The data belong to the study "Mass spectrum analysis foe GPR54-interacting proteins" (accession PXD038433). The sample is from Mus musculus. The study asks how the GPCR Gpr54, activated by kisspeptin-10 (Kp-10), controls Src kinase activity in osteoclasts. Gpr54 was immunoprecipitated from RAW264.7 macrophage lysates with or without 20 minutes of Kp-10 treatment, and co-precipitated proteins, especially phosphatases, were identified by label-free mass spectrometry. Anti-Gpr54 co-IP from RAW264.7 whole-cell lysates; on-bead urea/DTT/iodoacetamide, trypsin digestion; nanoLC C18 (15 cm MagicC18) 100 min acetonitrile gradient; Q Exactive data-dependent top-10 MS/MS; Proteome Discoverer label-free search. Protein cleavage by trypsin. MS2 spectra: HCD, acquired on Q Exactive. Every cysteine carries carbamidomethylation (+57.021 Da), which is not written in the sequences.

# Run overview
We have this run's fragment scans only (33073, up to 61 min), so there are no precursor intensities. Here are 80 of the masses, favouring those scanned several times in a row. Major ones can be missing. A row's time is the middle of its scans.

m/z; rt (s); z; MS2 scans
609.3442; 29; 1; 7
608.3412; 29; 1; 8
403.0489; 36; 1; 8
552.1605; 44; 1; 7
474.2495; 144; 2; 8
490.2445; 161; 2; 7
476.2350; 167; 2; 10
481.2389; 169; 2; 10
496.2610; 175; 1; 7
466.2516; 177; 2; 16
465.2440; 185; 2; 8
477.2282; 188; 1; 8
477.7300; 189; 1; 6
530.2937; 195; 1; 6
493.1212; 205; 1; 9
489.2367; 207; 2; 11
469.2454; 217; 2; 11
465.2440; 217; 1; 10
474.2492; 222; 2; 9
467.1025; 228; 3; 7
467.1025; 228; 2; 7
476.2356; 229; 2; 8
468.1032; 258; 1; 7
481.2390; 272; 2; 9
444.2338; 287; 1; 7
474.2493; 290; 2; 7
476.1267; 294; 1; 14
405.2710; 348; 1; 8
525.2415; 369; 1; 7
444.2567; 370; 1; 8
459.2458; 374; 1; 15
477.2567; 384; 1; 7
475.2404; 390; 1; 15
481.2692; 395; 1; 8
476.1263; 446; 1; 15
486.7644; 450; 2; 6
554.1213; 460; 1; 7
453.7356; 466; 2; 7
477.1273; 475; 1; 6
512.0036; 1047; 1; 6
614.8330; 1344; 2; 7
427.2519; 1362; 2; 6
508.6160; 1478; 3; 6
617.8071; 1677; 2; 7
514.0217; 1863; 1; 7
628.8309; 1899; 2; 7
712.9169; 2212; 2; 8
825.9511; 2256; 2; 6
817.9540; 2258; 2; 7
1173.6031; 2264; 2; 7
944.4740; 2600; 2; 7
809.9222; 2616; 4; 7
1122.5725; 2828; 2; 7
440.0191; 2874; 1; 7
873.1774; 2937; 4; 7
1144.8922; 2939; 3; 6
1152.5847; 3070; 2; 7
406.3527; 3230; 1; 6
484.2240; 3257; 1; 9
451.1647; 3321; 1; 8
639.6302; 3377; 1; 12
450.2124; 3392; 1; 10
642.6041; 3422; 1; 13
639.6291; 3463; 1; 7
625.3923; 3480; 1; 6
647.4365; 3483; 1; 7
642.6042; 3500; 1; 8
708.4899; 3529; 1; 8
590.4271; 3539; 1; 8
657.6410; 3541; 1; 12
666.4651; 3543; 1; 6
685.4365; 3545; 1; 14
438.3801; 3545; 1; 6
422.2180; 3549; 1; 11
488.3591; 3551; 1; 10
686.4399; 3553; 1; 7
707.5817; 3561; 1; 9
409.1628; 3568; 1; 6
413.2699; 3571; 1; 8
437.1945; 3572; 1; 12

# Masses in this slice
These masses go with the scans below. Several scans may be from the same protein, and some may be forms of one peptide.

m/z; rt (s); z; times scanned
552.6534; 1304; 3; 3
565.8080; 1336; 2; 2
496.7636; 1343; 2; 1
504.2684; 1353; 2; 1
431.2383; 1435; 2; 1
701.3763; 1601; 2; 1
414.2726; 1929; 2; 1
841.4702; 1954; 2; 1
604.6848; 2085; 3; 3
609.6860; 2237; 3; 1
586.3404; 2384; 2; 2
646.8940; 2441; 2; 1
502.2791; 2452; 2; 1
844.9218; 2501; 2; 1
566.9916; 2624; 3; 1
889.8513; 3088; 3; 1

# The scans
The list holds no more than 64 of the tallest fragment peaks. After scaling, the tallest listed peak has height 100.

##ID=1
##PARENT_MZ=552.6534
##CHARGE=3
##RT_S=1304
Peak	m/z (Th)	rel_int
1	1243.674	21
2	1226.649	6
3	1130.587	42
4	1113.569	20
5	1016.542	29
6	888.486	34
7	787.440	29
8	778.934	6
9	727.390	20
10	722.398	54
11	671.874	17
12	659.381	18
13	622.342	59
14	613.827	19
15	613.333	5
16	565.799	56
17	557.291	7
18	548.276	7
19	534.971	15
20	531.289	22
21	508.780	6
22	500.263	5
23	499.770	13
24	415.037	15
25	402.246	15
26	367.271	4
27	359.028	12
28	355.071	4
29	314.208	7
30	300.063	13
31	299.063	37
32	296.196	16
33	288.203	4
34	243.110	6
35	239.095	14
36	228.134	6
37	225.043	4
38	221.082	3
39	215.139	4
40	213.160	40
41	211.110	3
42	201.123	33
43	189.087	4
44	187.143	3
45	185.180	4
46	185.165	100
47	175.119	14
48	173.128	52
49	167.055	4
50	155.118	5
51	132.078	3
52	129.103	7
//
Best candidate: VLTVINQTQKENLR - 99%
Labelled peaks: 175.119 y1 | 288.203 y2 | 402.246 y3 | 531.289 y4 | 659.381 y5 | 787.440 y6 | 888.486 y7 | 1016.542 y8 | 508.780 y8++ | 1130.587 y9 | 565.799 y9++ | 1243.674 y10 | 622.342 y10++ | 671.874 y11++ | 722.398 y12++ | 778.934 y13++ | 213.160 b2 | 314.208 b3 | 499.770 y8-H2O++ | 500.263 y8-NH3++ | 1113.569 y9-NH3 | 557.291 y9-NH3++ | 1226.649 y10-NH3 | 613.333 y10-H2O++ | 613.827 y10-NH3++ | 296.196 b3-H2O | 185.165 a2 | 173.128 internal-TV-CO | 187.143 internal-LT-CO | 201.123 internal-TV | 215.139 internal-LT | 228.134 internal-IN | 243.110 internal-NQ

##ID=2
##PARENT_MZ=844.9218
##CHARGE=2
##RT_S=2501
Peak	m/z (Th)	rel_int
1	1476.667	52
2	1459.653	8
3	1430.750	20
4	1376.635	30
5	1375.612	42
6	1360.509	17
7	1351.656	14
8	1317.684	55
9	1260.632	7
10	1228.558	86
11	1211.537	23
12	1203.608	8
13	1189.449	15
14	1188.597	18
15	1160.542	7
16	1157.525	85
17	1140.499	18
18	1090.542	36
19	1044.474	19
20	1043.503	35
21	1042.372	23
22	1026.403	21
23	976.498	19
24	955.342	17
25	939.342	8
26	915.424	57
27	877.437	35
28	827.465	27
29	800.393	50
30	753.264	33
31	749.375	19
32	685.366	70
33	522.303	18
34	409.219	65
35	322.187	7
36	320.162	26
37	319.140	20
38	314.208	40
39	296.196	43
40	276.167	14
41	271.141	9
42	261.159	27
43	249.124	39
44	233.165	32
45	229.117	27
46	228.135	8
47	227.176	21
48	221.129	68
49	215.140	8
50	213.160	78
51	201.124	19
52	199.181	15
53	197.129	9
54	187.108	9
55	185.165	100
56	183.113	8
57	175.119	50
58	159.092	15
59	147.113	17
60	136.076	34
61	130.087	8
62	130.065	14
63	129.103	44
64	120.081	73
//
Best candidate: VITFANQDDYISFR - 99%
Labelled peaks: 175.119 y1 | 322.187 y2 | 409.219 y3 | 522.303 y4 | 685.366 y5 | 800.393 y6 | 915.424 y7 | 1157.525 y9 | 1228.558 y10 | 1476.667 y12 | 213.160 b2 | 314.208 b3 | 1140.499 y9-NH3 | 1211.537 y10-NH3 | 1459.653 y12-NH3 | 296.196 b3-H2O | 185.165 a2 | 183.113 internal-IS-H2O | 197.129 internal-IT-H2O | 201.124 internal-IS | 215.140 internal-IT | 221.129 internal-TF-CO | 249.124 internal-TF | 320.162 internal-TFA | 120.081 F immonium | 136.076 Y immonium

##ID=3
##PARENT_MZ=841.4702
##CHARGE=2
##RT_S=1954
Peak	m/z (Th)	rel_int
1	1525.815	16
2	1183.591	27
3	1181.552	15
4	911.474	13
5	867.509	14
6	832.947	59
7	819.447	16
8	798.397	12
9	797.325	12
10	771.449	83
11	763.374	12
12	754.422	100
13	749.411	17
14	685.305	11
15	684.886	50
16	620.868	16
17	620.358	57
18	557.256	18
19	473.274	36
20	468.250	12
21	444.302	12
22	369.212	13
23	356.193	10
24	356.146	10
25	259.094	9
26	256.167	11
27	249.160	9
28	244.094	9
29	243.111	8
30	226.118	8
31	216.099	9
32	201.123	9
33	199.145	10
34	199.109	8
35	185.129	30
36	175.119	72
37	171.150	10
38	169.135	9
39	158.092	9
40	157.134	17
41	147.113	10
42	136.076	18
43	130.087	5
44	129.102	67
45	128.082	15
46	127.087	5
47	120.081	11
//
Best candidate: ALEENQLIPTELRR - 99%
Labelled peaks: 175.119 y1 | 444.302 y3 | 771.449 y6 | 620.358 y10++ | 684.886 y11++ | 749.411 y12++ | 185.129 b2 | 557.256 b5 | 685.305 b6 | 798.397 b7 | 911.474 b8 | 754.422 b13++ | 158.092 y1-NH3 | 867.509 y7-NH3 | 157.134 a2 | 832.947 parent-NH3++ | 199.109 internal-PT | 216.099 internal-EN-CO | 243.111 internal-NQ | 244.094 internal-EN | 259.094 internal-EE | 356.193 internal-NQL

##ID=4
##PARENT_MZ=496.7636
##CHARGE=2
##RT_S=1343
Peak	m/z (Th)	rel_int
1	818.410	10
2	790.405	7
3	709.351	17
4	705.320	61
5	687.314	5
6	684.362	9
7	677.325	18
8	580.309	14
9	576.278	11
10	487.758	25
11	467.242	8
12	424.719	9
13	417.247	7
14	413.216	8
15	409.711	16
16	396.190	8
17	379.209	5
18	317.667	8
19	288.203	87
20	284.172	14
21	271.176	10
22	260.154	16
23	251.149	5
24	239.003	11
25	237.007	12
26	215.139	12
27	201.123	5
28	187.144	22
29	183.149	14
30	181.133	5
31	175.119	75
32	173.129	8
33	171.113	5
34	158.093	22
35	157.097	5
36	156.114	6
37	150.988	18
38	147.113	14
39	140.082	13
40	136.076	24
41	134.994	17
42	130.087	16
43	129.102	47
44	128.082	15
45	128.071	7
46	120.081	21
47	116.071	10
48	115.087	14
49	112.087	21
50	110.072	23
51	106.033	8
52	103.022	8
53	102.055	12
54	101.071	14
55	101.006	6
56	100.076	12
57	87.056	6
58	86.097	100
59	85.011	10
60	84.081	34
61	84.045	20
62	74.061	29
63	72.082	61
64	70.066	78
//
Best candidate: (+27.99)-VREYELR - 85%
Labelled peaks: 175.119 y1 | 288.203 y2 | 417.247 y3 | 580.309 y4 | 709.351 y5 | 128.071 b1 | 284.172 b2 | 413.216 b3 | 576.278 b4 | 705.320 b5 | 818.410 b6 | 409.711 b6++ | 158.093 y1-NH3 | 271.176 y2-NH3 | 424.719 y6-NH3++ | 396.190 b3-NH3 | 687.314 b5-H2O | 100.076 a1 | 677.325 a5 | 790.405 a6 | 487.758 parent-H2O++ | 72.082 V immonium | 84.045 E-H2O immonium | 86.097 L/I immonium | 102.055 E immonium | 112.087 R-NH3 immonium | 136.076 Y immonium

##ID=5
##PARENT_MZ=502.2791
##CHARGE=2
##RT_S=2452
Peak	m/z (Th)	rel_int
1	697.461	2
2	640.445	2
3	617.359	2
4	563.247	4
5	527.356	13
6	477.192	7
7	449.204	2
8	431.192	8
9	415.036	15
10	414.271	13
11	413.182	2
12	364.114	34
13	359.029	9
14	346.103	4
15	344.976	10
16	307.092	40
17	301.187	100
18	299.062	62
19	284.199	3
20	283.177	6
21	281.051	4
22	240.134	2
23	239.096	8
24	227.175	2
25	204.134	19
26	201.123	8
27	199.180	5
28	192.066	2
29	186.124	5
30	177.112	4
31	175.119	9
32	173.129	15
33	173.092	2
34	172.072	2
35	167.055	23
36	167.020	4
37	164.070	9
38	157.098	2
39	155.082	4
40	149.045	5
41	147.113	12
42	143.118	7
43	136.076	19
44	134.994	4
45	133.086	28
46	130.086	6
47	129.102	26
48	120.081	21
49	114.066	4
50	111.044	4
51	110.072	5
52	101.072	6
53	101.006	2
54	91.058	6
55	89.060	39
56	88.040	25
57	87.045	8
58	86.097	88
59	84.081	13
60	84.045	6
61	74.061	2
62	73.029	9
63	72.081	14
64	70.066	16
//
Best candidate: (+27.99)-YDGIILPGK - 90%
Labelled peaks: 147.113 y1 | 204.134 y2 | 301.187 y3 | 414.271 y4 | 527.356 y5 | 640.445 y6 | 697.461 y7 | 192.066 b1 | 307.092 b2 | 364.114 b3 | 129.102 y1-H2O | 130.086 y1-NH3 | 186.124 y2-H2O | 283.177 y3-H2O | 346.103 b3-H2O | 164.070 a1 | 155.082 internal-PG | 199.180 internal-II-CO | 227.175 internal-II | 284.199 internal-GII | 70.066 P immonium | 84.081 K-NH3 immonium | 86.097 L/I immonium | 88.040 D immonium | 136.076 Y immonium

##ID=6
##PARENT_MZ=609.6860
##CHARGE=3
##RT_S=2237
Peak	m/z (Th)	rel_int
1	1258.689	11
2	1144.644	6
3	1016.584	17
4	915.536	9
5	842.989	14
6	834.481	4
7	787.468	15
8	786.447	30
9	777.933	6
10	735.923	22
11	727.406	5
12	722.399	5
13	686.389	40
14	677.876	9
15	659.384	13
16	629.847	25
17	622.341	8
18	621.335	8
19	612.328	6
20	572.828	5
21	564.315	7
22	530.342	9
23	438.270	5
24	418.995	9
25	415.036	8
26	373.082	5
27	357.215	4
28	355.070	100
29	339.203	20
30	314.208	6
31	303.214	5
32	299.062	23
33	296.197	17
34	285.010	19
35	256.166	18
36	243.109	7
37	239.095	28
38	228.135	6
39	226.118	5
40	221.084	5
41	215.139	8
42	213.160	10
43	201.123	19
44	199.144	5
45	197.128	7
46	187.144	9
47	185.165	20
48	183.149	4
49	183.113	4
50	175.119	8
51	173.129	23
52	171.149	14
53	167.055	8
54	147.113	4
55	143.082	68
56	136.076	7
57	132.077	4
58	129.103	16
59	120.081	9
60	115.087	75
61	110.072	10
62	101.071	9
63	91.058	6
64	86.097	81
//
Best candidate: (+43.01)-VLTVINQTQKENLRK - 85%
Labelled peaks: 147.113 y1 | 303.214 y2 | 530.342 y4 | 659.384 y5 | 915.536 y7 | 1016.584 y8 | 1144.644 y9 | 572.828 y9++ | 1258.689 y10 | 629.847 y10++ | 686.389 y11++ | 735.923 y12++ | 786.447 y13++ | 842.989 y14++ | 143.082 b1 | 256.166 b2 | 357.215 b3 | 129.103 y1-H2O | 564.315 y9-NH3++ | 621.335 y10-NH3++ | 677.876 y11-NH3++ | 727.406 y12-NH3++ | 777.933 y13-NH3++ | 834.481 y14-NH3++ | 339.203 b3-H2O | 438.270 b4-H2O | 115.087 a1 | 173.129 internal-TV-CO | 183.113 internal-TV-H2O | 185.165 internal-VI-CO | 187.144 internal-LT-CO | 197.128 internal-LT-H2O | 201.123 internal-TV | 213.160 internal-VI | 215.139 internal-LT | 228.135 internal-IN | 243.109 internal-NQ | 296.197 internal-LTV-H2O | 314.208 internal-LTV | 86.097 L/I immonium | 101.071 Q immonium

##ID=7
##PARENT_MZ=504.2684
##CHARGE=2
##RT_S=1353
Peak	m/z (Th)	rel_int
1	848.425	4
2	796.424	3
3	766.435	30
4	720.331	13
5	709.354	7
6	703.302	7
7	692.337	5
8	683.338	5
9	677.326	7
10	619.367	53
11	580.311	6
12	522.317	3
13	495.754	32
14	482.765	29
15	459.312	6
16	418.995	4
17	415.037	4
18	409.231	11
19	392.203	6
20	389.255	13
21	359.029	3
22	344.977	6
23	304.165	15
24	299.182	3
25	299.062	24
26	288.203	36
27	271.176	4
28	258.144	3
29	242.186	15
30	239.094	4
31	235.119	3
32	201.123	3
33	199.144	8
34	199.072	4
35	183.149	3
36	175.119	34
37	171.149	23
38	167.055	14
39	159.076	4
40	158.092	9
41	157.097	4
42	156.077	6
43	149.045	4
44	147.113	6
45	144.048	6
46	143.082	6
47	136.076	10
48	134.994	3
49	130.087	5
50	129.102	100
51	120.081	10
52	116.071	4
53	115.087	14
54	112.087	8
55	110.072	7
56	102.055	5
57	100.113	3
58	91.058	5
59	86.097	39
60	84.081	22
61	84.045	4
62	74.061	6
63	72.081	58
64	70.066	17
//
Relative to scan 4, the neutral mass is about 15.01 Da heavier. Shared peaks include that scan's y1, y2, y4 and y5. Shifted by that mass: scan 4's b1 to 143.082, b2 to 299.182, b5 to 720.331.
Best candidate: (+43.01)-VREYELR - 85%
Labelled peaks: 175.119 y1 | 288.203 y2 | 580.311 y4 | 709.354 y5 | 143.082 b1 | 299.182 b2 | 720.331 b5 | 158.092 y1-NH3 | 271.176 y2-NH3 | 848.425 y6-NH3 | 703.302 b5-NH3 | 115.087 a1 | 692.337 a5 | 495.754 parent-NH3++ | 72.081 V immonium | 84.045 E-H2O immonium | 86.097 L/I immonium | 102.055 E immonium | 112.087 R-NH3 immonium | 136.076 Y immonium

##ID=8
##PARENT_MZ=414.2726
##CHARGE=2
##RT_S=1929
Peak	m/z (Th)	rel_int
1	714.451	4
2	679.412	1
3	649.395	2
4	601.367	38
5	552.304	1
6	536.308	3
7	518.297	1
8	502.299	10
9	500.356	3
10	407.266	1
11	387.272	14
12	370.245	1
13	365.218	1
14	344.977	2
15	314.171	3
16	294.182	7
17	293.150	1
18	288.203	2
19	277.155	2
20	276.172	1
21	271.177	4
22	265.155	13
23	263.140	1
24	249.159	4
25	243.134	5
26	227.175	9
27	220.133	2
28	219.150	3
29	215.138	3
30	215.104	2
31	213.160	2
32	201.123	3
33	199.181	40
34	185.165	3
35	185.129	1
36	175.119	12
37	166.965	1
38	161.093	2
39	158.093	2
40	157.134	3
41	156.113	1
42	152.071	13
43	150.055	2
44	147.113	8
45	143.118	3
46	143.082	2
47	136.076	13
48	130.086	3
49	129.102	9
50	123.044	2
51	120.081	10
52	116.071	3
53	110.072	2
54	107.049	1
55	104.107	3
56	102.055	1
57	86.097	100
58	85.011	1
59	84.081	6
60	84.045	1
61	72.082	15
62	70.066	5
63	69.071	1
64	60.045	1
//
Best candidate: LIVDVIR - 90%
Labelled peaks: 175.119 y1 | 288.203 y2 | 387.272 y3 | 502.299 y4 | 601.367 y5 | 714.451 y6 | 227.175 b2 | 158.093 y1-NH3 | 271.177 y2-NH3 | 370.245 y3-NH3 | 199.181 a2 | 185.165 internal-IV-CO | 213.160 internal-IV | 215.104 internal-VD | 314.171 internal-VDV | 72.082 V immonium | 86.097 L/I immonium

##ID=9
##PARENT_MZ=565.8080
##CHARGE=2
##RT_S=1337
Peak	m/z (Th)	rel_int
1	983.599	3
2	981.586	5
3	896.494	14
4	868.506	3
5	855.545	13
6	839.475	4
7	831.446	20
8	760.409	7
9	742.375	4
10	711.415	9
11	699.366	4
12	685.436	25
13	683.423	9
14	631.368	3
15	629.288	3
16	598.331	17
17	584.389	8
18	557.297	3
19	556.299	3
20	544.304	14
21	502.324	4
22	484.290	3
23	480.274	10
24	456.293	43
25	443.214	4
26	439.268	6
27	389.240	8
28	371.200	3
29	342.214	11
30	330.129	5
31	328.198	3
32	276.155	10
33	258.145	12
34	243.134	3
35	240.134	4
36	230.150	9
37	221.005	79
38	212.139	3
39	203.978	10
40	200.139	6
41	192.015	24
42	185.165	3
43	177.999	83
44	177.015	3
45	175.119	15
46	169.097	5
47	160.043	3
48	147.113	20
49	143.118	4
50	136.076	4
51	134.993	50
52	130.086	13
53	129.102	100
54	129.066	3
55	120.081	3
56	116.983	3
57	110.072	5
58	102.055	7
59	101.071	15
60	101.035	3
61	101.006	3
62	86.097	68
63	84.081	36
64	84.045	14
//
Best candidate: (+43.01)-GAKAEEILEK - 80%
Labelled peaks: 147.113 y1 | 276.155 y2 | 389.240 y3 | 502.324 y4 | 631.368 y5 | 760.409 y6 | 831.446 y7 | 480.274 y8++ | 101.035 b1 | 371.200 b4 | 629.288 b6 | 742.375 b7 | 129.102 y1-H2O | 130.086 y1-NH3 | 258.145 y2-H2O | 557.297 parent-NH3++ | 330.129 internal-AEE | 443.214 internal-AEEI | 84.045 E-H2O immonium | 84.081 K-NH3 immonium | 86.097 L/I immonium | 102.055 E immonium

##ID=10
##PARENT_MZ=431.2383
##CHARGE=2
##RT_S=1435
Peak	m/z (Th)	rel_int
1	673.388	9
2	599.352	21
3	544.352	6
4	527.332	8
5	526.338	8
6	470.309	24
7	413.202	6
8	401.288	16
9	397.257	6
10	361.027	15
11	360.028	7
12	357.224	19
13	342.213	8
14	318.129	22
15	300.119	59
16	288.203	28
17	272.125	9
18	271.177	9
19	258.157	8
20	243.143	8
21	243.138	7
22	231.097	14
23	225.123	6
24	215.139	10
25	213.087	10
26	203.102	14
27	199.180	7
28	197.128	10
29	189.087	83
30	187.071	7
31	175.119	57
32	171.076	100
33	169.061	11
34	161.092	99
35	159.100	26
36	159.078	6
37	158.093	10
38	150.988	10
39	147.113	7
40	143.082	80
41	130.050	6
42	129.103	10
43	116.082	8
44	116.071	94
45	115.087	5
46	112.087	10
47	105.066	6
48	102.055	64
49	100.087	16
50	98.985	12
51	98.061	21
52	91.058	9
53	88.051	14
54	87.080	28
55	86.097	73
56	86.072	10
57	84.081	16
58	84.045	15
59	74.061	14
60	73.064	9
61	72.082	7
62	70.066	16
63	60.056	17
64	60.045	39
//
Best candidate: (+27.99)-TTSRRGR - 50%
Labelled peaks: 175.119 y1 | 130.050 b1 | 231.097 b2 | 318.129 b3 | 158.093 y1-NH3 | 213.087 b2-H2O | 300.119 b3-H2O | 102.055 a1 | 203.102 a2 | 60.045 S immonium | 74.061 T immonium | 112.087 R-NH3 immonium

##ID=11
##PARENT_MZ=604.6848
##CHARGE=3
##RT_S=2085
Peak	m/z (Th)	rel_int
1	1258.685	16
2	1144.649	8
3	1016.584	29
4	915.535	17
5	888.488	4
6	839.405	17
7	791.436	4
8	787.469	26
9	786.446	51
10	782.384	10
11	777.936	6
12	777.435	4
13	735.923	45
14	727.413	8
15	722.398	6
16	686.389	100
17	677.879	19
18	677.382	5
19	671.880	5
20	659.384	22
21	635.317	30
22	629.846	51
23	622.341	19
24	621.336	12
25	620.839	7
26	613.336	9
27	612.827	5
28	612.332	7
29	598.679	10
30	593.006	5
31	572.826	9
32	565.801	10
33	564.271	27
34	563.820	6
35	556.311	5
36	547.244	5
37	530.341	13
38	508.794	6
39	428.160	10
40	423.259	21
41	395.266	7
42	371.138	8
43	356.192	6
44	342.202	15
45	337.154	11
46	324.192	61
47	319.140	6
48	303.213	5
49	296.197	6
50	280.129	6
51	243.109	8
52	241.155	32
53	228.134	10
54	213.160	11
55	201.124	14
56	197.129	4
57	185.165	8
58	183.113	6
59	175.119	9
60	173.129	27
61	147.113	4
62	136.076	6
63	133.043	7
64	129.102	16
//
Relative to scan 6, the neutral mass is about 15.00 Da lighter. Shared peaks include that scan's y8, y9, y9++, y10, y10++, y11++, y12++ and y13++. Shifted by that mass: scan 6's b2 to 241.155, b3 to 342.202.
Best candidate: (+27.99)-VLTVINQTQKENLRK - 80%
Labelled peaks: 147.113 y1 | 303.213 y2 | 530.341 y4 | 659.384 y5 | 915.535 y7 | 1016.584 y8 | 508.794 y8++ | 1144.649 y9 | 572.826 y9++ | 1258.685 y10 | 629.846 y10++ | 686.389 y11++ | 735.923 y12++ | 786.446 y13++ | 241.155 b2 | 342.202 b3 | 129.102 y1-H2O | 563.820 y9-H2O++ | 620.839 y10-H2O++ | 621.336 y10-NH3++ | 677.382 y11-H2O++ | 677.879 y11-NH3++ | 727.413 y12-NH3++ | 777.435 y13-H2O++ | 777.936 y13-NH3++ | 324.192 b3-H2O | 423.259 b4-H2O | 213.160 a2 | 598.679 parent-H2O+++ | 173.129 internal-TV-CO | 183.113 internal-TV-H2O | 201.124 internal-TV | 228.134 internal-IN | 243.109 internal-NQ | 356.192 internal-INQ

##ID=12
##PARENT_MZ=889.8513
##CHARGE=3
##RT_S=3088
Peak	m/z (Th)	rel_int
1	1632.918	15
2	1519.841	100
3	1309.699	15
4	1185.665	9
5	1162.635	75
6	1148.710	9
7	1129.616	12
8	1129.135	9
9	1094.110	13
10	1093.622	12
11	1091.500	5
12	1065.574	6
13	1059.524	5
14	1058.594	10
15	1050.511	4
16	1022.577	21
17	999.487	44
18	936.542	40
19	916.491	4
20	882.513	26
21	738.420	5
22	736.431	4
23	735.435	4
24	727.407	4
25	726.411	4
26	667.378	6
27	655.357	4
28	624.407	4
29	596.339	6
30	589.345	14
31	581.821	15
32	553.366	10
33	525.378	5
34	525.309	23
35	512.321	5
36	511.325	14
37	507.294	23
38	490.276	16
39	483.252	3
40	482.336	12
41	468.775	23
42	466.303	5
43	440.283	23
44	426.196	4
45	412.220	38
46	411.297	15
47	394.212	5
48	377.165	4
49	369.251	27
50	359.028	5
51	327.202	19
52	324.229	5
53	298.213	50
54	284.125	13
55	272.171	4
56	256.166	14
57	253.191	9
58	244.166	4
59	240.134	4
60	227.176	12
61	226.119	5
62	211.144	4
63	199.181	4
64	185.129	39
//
Best candidate: AIILAAAPGEKLPLFPEPLHVFAPR - 99%
Labelled peaks: 272.171 y2 | 490.276 y4 | 589.345 y5 | 726.411 y6 | 936.542 y8 | 468.775 y8++ | 1065.574 y9 | 1162.635 y10 | 581.821 y10++ | 1309.699 y11 | 655.357 y11++ | 1519.841 y13 | 1632.918 y14 | 1022.577 y18++ | 1093.622 y20++ | 1129.135 y21++ | 1185.665 y22++ | 185.129 b2 | 298.213 b3 | 411.297 b4 | 482.336 b5 | 553.366 b6 | 624.407 b7 | 1148.710 b12 | 525.378 a6 | 199.181 internal-II-CO | 211.144 internal-LP | 226.119 internal-APG | 227.176 internal-II | 240.134 internal-AAP | 256.166 internal-LAA | 284.125 internal-PGE | 324.229 internal-LPL | 327.202 internal-LAAA | 369.251 internal-ILAA | 412.220 internal-PGEK

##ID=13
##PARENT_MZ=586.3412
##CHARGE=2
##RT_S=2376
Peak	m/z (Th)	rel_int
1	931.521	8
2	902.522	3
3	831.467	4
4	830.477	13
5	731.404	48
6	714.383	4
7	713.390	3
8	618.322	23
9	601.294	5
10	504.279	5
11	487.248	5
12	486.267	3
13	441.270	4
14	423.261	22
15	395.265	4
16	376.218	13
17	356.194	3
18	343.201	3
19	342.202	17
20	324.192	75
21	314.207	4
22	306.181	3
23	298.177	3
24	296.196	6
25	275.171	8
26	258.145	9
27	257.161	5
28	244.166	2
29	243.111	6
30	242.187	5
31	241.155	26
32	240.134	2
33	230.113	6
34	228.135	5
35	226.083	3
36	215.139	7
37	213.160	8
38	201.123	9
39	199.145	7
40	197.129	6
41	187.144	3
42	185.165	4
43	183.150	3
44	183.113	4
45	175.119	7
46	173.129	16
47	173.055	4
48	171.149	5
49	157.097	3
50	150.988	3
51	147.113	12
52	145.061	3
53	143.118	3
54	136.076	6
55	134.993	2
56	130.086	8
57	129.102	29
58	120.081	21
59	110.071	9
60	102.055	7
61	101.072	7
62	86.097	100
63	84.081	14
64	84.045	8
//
Best candidate: (+27.99)-VLTVINQTQK - 90%
Labelled peaks: 147.113 y1 | 275.171 y2 | 376.218 y3 | 504.279 y4 | 618.322 y5 | 731.404 y6 | 830.477 y7 | 931.521 y8 | 241.155 b2 | 342.202 b3 | 441.270 b4 | 129.102 y1-H2O | 130.086 y1-NH3 | 257.161 y2-H2O | 258.145 y2-NH3 | 486.267 y4-H2O | 487.248 y4-NH3 | 601.294 y5-NH3 | 713.390 y6-H2O | 714.383 y6-NH3 | 324.192 b3-H2O | 423.261 b4-H2O | 213.160 a2 | 314.207 a3 | 173.129 internal-TV-CO | 183.113 internal-TV-H2O | 187.144 internal-LT-CO | 197.129 internal-LT-H2O | 201.123 internal-TV | 215.139 internal-LT | 228.135 internal-IN | 230.113 internal-QT | 243.111 internal-NQ | 356.194 internal-INQ | 84.045 Q-NH3 immonium | 84.081 K-NH3 immonium | 86.097 L/I immonium | 101.072 Q immonium

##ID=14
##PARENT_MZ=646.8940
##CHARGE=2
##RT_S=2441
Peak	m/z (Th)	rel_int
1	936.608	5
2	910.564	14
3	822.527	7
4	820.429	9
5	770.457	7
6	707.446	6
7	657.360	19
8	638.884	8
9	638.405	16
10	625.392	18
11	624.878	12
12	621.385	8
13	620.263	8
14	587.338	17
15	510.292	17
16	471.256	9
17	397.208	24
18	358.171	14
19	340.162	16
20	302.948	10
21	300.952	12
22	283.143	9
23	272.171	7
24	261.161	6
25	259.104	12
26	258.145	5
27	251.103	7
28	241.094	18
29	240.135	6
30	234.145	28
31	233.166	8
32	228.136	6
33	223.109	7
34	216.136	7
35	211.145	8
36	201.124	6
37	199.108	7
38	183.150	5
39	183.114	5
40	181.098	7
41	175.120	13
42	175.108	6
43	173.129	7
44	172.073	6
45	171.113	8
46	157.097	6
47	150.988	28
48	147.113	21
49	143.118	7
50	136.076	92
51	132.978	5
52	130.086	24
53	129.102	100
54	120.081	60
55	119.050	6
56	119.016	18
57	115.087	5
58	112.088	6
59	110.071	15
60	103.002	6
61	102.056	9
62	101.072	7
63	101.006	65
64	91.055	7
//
Best candidate: (+43.01)-GASVLALPLRPR - 35%
Labelled peaks: 175.120 y1 | 272.171 y2 | 638.405 y5 | 822.527 y7 | 172.073 b2 | 259.104 b3 | 358.171 b4 | 471.256 b5 | 621.385 y5-NH3 | 241.094 b3-H2O | 340.162 b4-H2O | 112.088 R-NH3 immonium

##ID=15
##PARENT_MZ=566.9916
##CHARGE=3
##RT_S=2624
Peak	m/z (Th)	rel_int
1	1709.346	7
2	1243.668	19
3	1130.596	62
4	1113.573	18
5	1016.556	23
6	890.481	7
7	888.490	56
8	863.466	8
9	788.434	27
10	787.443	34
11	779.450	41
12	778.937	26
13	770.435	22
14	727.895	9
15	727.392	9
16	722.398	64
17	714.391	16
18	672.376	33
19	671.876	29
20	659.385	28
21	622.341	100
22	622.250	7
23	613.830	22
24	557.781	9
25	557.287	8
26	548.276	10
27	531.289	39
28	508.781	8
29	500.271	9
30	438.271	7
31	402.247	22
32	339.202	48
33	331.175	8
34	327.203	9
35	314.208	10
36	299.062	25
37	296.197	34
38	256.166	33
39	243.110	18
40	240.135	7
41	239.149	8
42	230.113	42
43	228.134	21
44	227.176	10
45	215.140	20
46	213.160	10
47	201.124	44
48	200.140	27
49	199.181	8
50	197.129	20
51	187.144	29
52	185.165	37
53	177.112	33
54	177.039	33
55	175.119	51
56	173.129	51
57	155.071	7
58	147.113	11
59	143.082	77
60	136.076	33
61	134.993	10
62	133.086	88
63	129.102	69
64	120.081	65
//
Against scan 1, this peptide measures about 43.01 Da heavier. Shared peaks include that scan's y8, y8++, y9, y10, y10++, y11++, y12++ and y13++.
Best candidate: (+43.01)-VLTVINQTQKENLR - 85%
Labelled peaks: 175.119 y1 | 402.247 y3 | 531.289 y4 | 659.385 y5 | 787.443 y6 | 888.490 y7 | 1016.556 y8 | 508.781 y8++ | 1130.596 y9 | 1243.668 y10 | 622.341 y10++ | 671.876 y11++ | 722.398 y12++ | 778.937 y13++ | 143.082 b1 | 256.166 b2 | 1113.573 y9-NH3 | 557.287 y9-NH3++ | 613.830 y10-NH3++ | 770.435 y13-NH3++ | 339.202 b3-H2O | 438.271 b4-H2O | 173.129 internal-TV-CO | 185.165 internal-VI-CO | 187.144 internal-LT-CO | 197.129 internal-LT-H2O | 200.140 internal-IN-CO | 201.124 internal-TV | 213.160 internal-VI | 215.140 internal-LT | 228.134 internal-IN | 230.113 internal-QT | 243.110 internal-NQ | 296.197 internal-LTV-H2O | 314.208 internal-LTV | 327.203 internal-VIN | 672.376 y11++ isotope

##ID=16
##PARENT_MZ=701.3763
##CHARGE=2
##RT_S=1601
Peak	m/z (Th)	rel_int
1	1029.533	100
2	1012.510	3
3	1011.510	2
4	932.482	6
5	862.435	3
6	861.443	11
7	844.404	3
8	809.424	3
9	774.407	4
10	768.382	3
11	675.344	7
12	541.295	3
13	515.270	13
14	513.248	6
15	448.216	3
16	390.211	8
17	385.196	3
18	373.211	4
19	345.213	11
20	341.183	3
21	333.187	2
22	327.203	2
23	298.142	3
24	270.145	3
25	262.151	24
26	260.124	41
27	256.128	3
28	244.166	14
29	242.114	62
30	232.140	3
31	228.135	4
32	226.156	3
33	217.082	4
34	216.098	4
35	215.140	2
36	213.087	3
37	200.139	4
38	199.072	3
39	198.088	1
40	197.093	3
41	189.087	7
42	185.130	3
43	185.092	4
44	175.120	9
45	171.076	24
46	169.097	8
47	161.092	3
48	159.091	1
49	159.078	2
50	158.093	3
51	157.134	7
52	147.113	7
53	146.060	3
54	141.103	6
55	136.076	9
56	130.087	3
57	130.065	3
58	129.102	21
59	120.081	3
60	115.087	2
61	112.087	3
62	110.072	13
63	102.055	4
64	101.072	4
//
Best candidate: TSAIPASVNLADSR - 99%
Labelled peaks: 175.120 y1 | 262.151 y2 | 448.216 y4 | 675.344 y6 | 774.407 y7 | 861.443 y8 | 932.482 y9 | 1029.533 y10 | 515.270 y10++ | 189.087 b2 | 260.124 b3 | 373.211 b4 | 541.295 b6 | 158.093 y1-NH3 | 1012.510 y10-NH3 | 171.076 b2-H2O | 242.114 b3-H2O | 161.092 a2 | 345.213 a4 | 141.103 internal-PA-CO | 157.134 internal-AI-CO | 159.078 internal-SA | 169.097 internal-PA | 185.130 internal-AI | 200.139 internal-NL-CO | 228.135 internal-NL | 256.128 internal-PAS | 327.203 internal-VNL | 112.087 R-NH3 immonium

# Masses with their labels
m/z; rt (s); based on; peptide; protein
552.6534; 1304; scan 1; VLTVINQTQKENLR; Rpl35
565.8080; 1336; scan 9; (+43.01)-GAKAEEILEK (uncertain); Rpl11, if the peptide is right
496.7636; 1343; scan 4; (+27.99)-VREYELR; Rpl11
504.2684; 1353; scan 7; (+43.01)-VREYELR; Rpl11
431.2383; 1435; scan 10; (+27.99)-TTSRRGR (uncertain); Srrm2, if the peptide is right
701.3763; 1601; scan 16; TSAIPASVNLADSR; Srrm2
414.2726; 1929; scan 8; LIVDVIR; -
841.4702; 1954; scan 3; ALEENQLIPTELRR; Imp4
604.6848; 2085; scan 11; (+27.99)-VLTVINQTQKENLRK (uncertain); Rpl35, if the peptide is right
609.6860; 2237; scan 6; (+43.01)-VLTVINQTQKENLRK; Rpl35
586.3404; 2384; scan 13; (+27.99)-VLTVINQTQK; Rpl35
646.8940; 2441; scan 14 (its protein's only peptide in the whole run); (+43.01)-GASVLALPLRPR (only a guess); Riox1, if the peptide is right (rests on one peptide)
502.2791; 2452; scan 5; (+27.99)-YDGIILPGK; Rpl11
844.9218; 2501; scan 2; VITFANQDDYISFR; Imp4
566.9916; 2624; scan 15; (+43.01)-VLTVINQTQKENLR; Rpl35
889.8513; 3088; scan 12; AIILAAAPGEKLPLFPEPLHVFAPR; Dnmt1

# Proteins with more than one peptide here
- Scans 1, 6, 13 and 15: 3 peptides of Large ribosomal subunit protein uL29 (Rpl35, Q6ZWV7). These scans cover residues 57-71 of its 123 residues. Scan 11 may belong here too.
- Scans 2 and 3: 2 peptides of U3 small nucleolar ribonucleoprotein protein IMP4 (Imp4, Q8VHZ7). These scans cover residues 35-48 and 217-230 of its 291 residues.
- Scans 4, 5 and 7: 2 peptides of Large ribosomal subunit protein uL5 (Rpl11, Q9CXW4). These scans cover residues 89-95 and 170-178 of its 178 residues. Scan 9 may belong here too.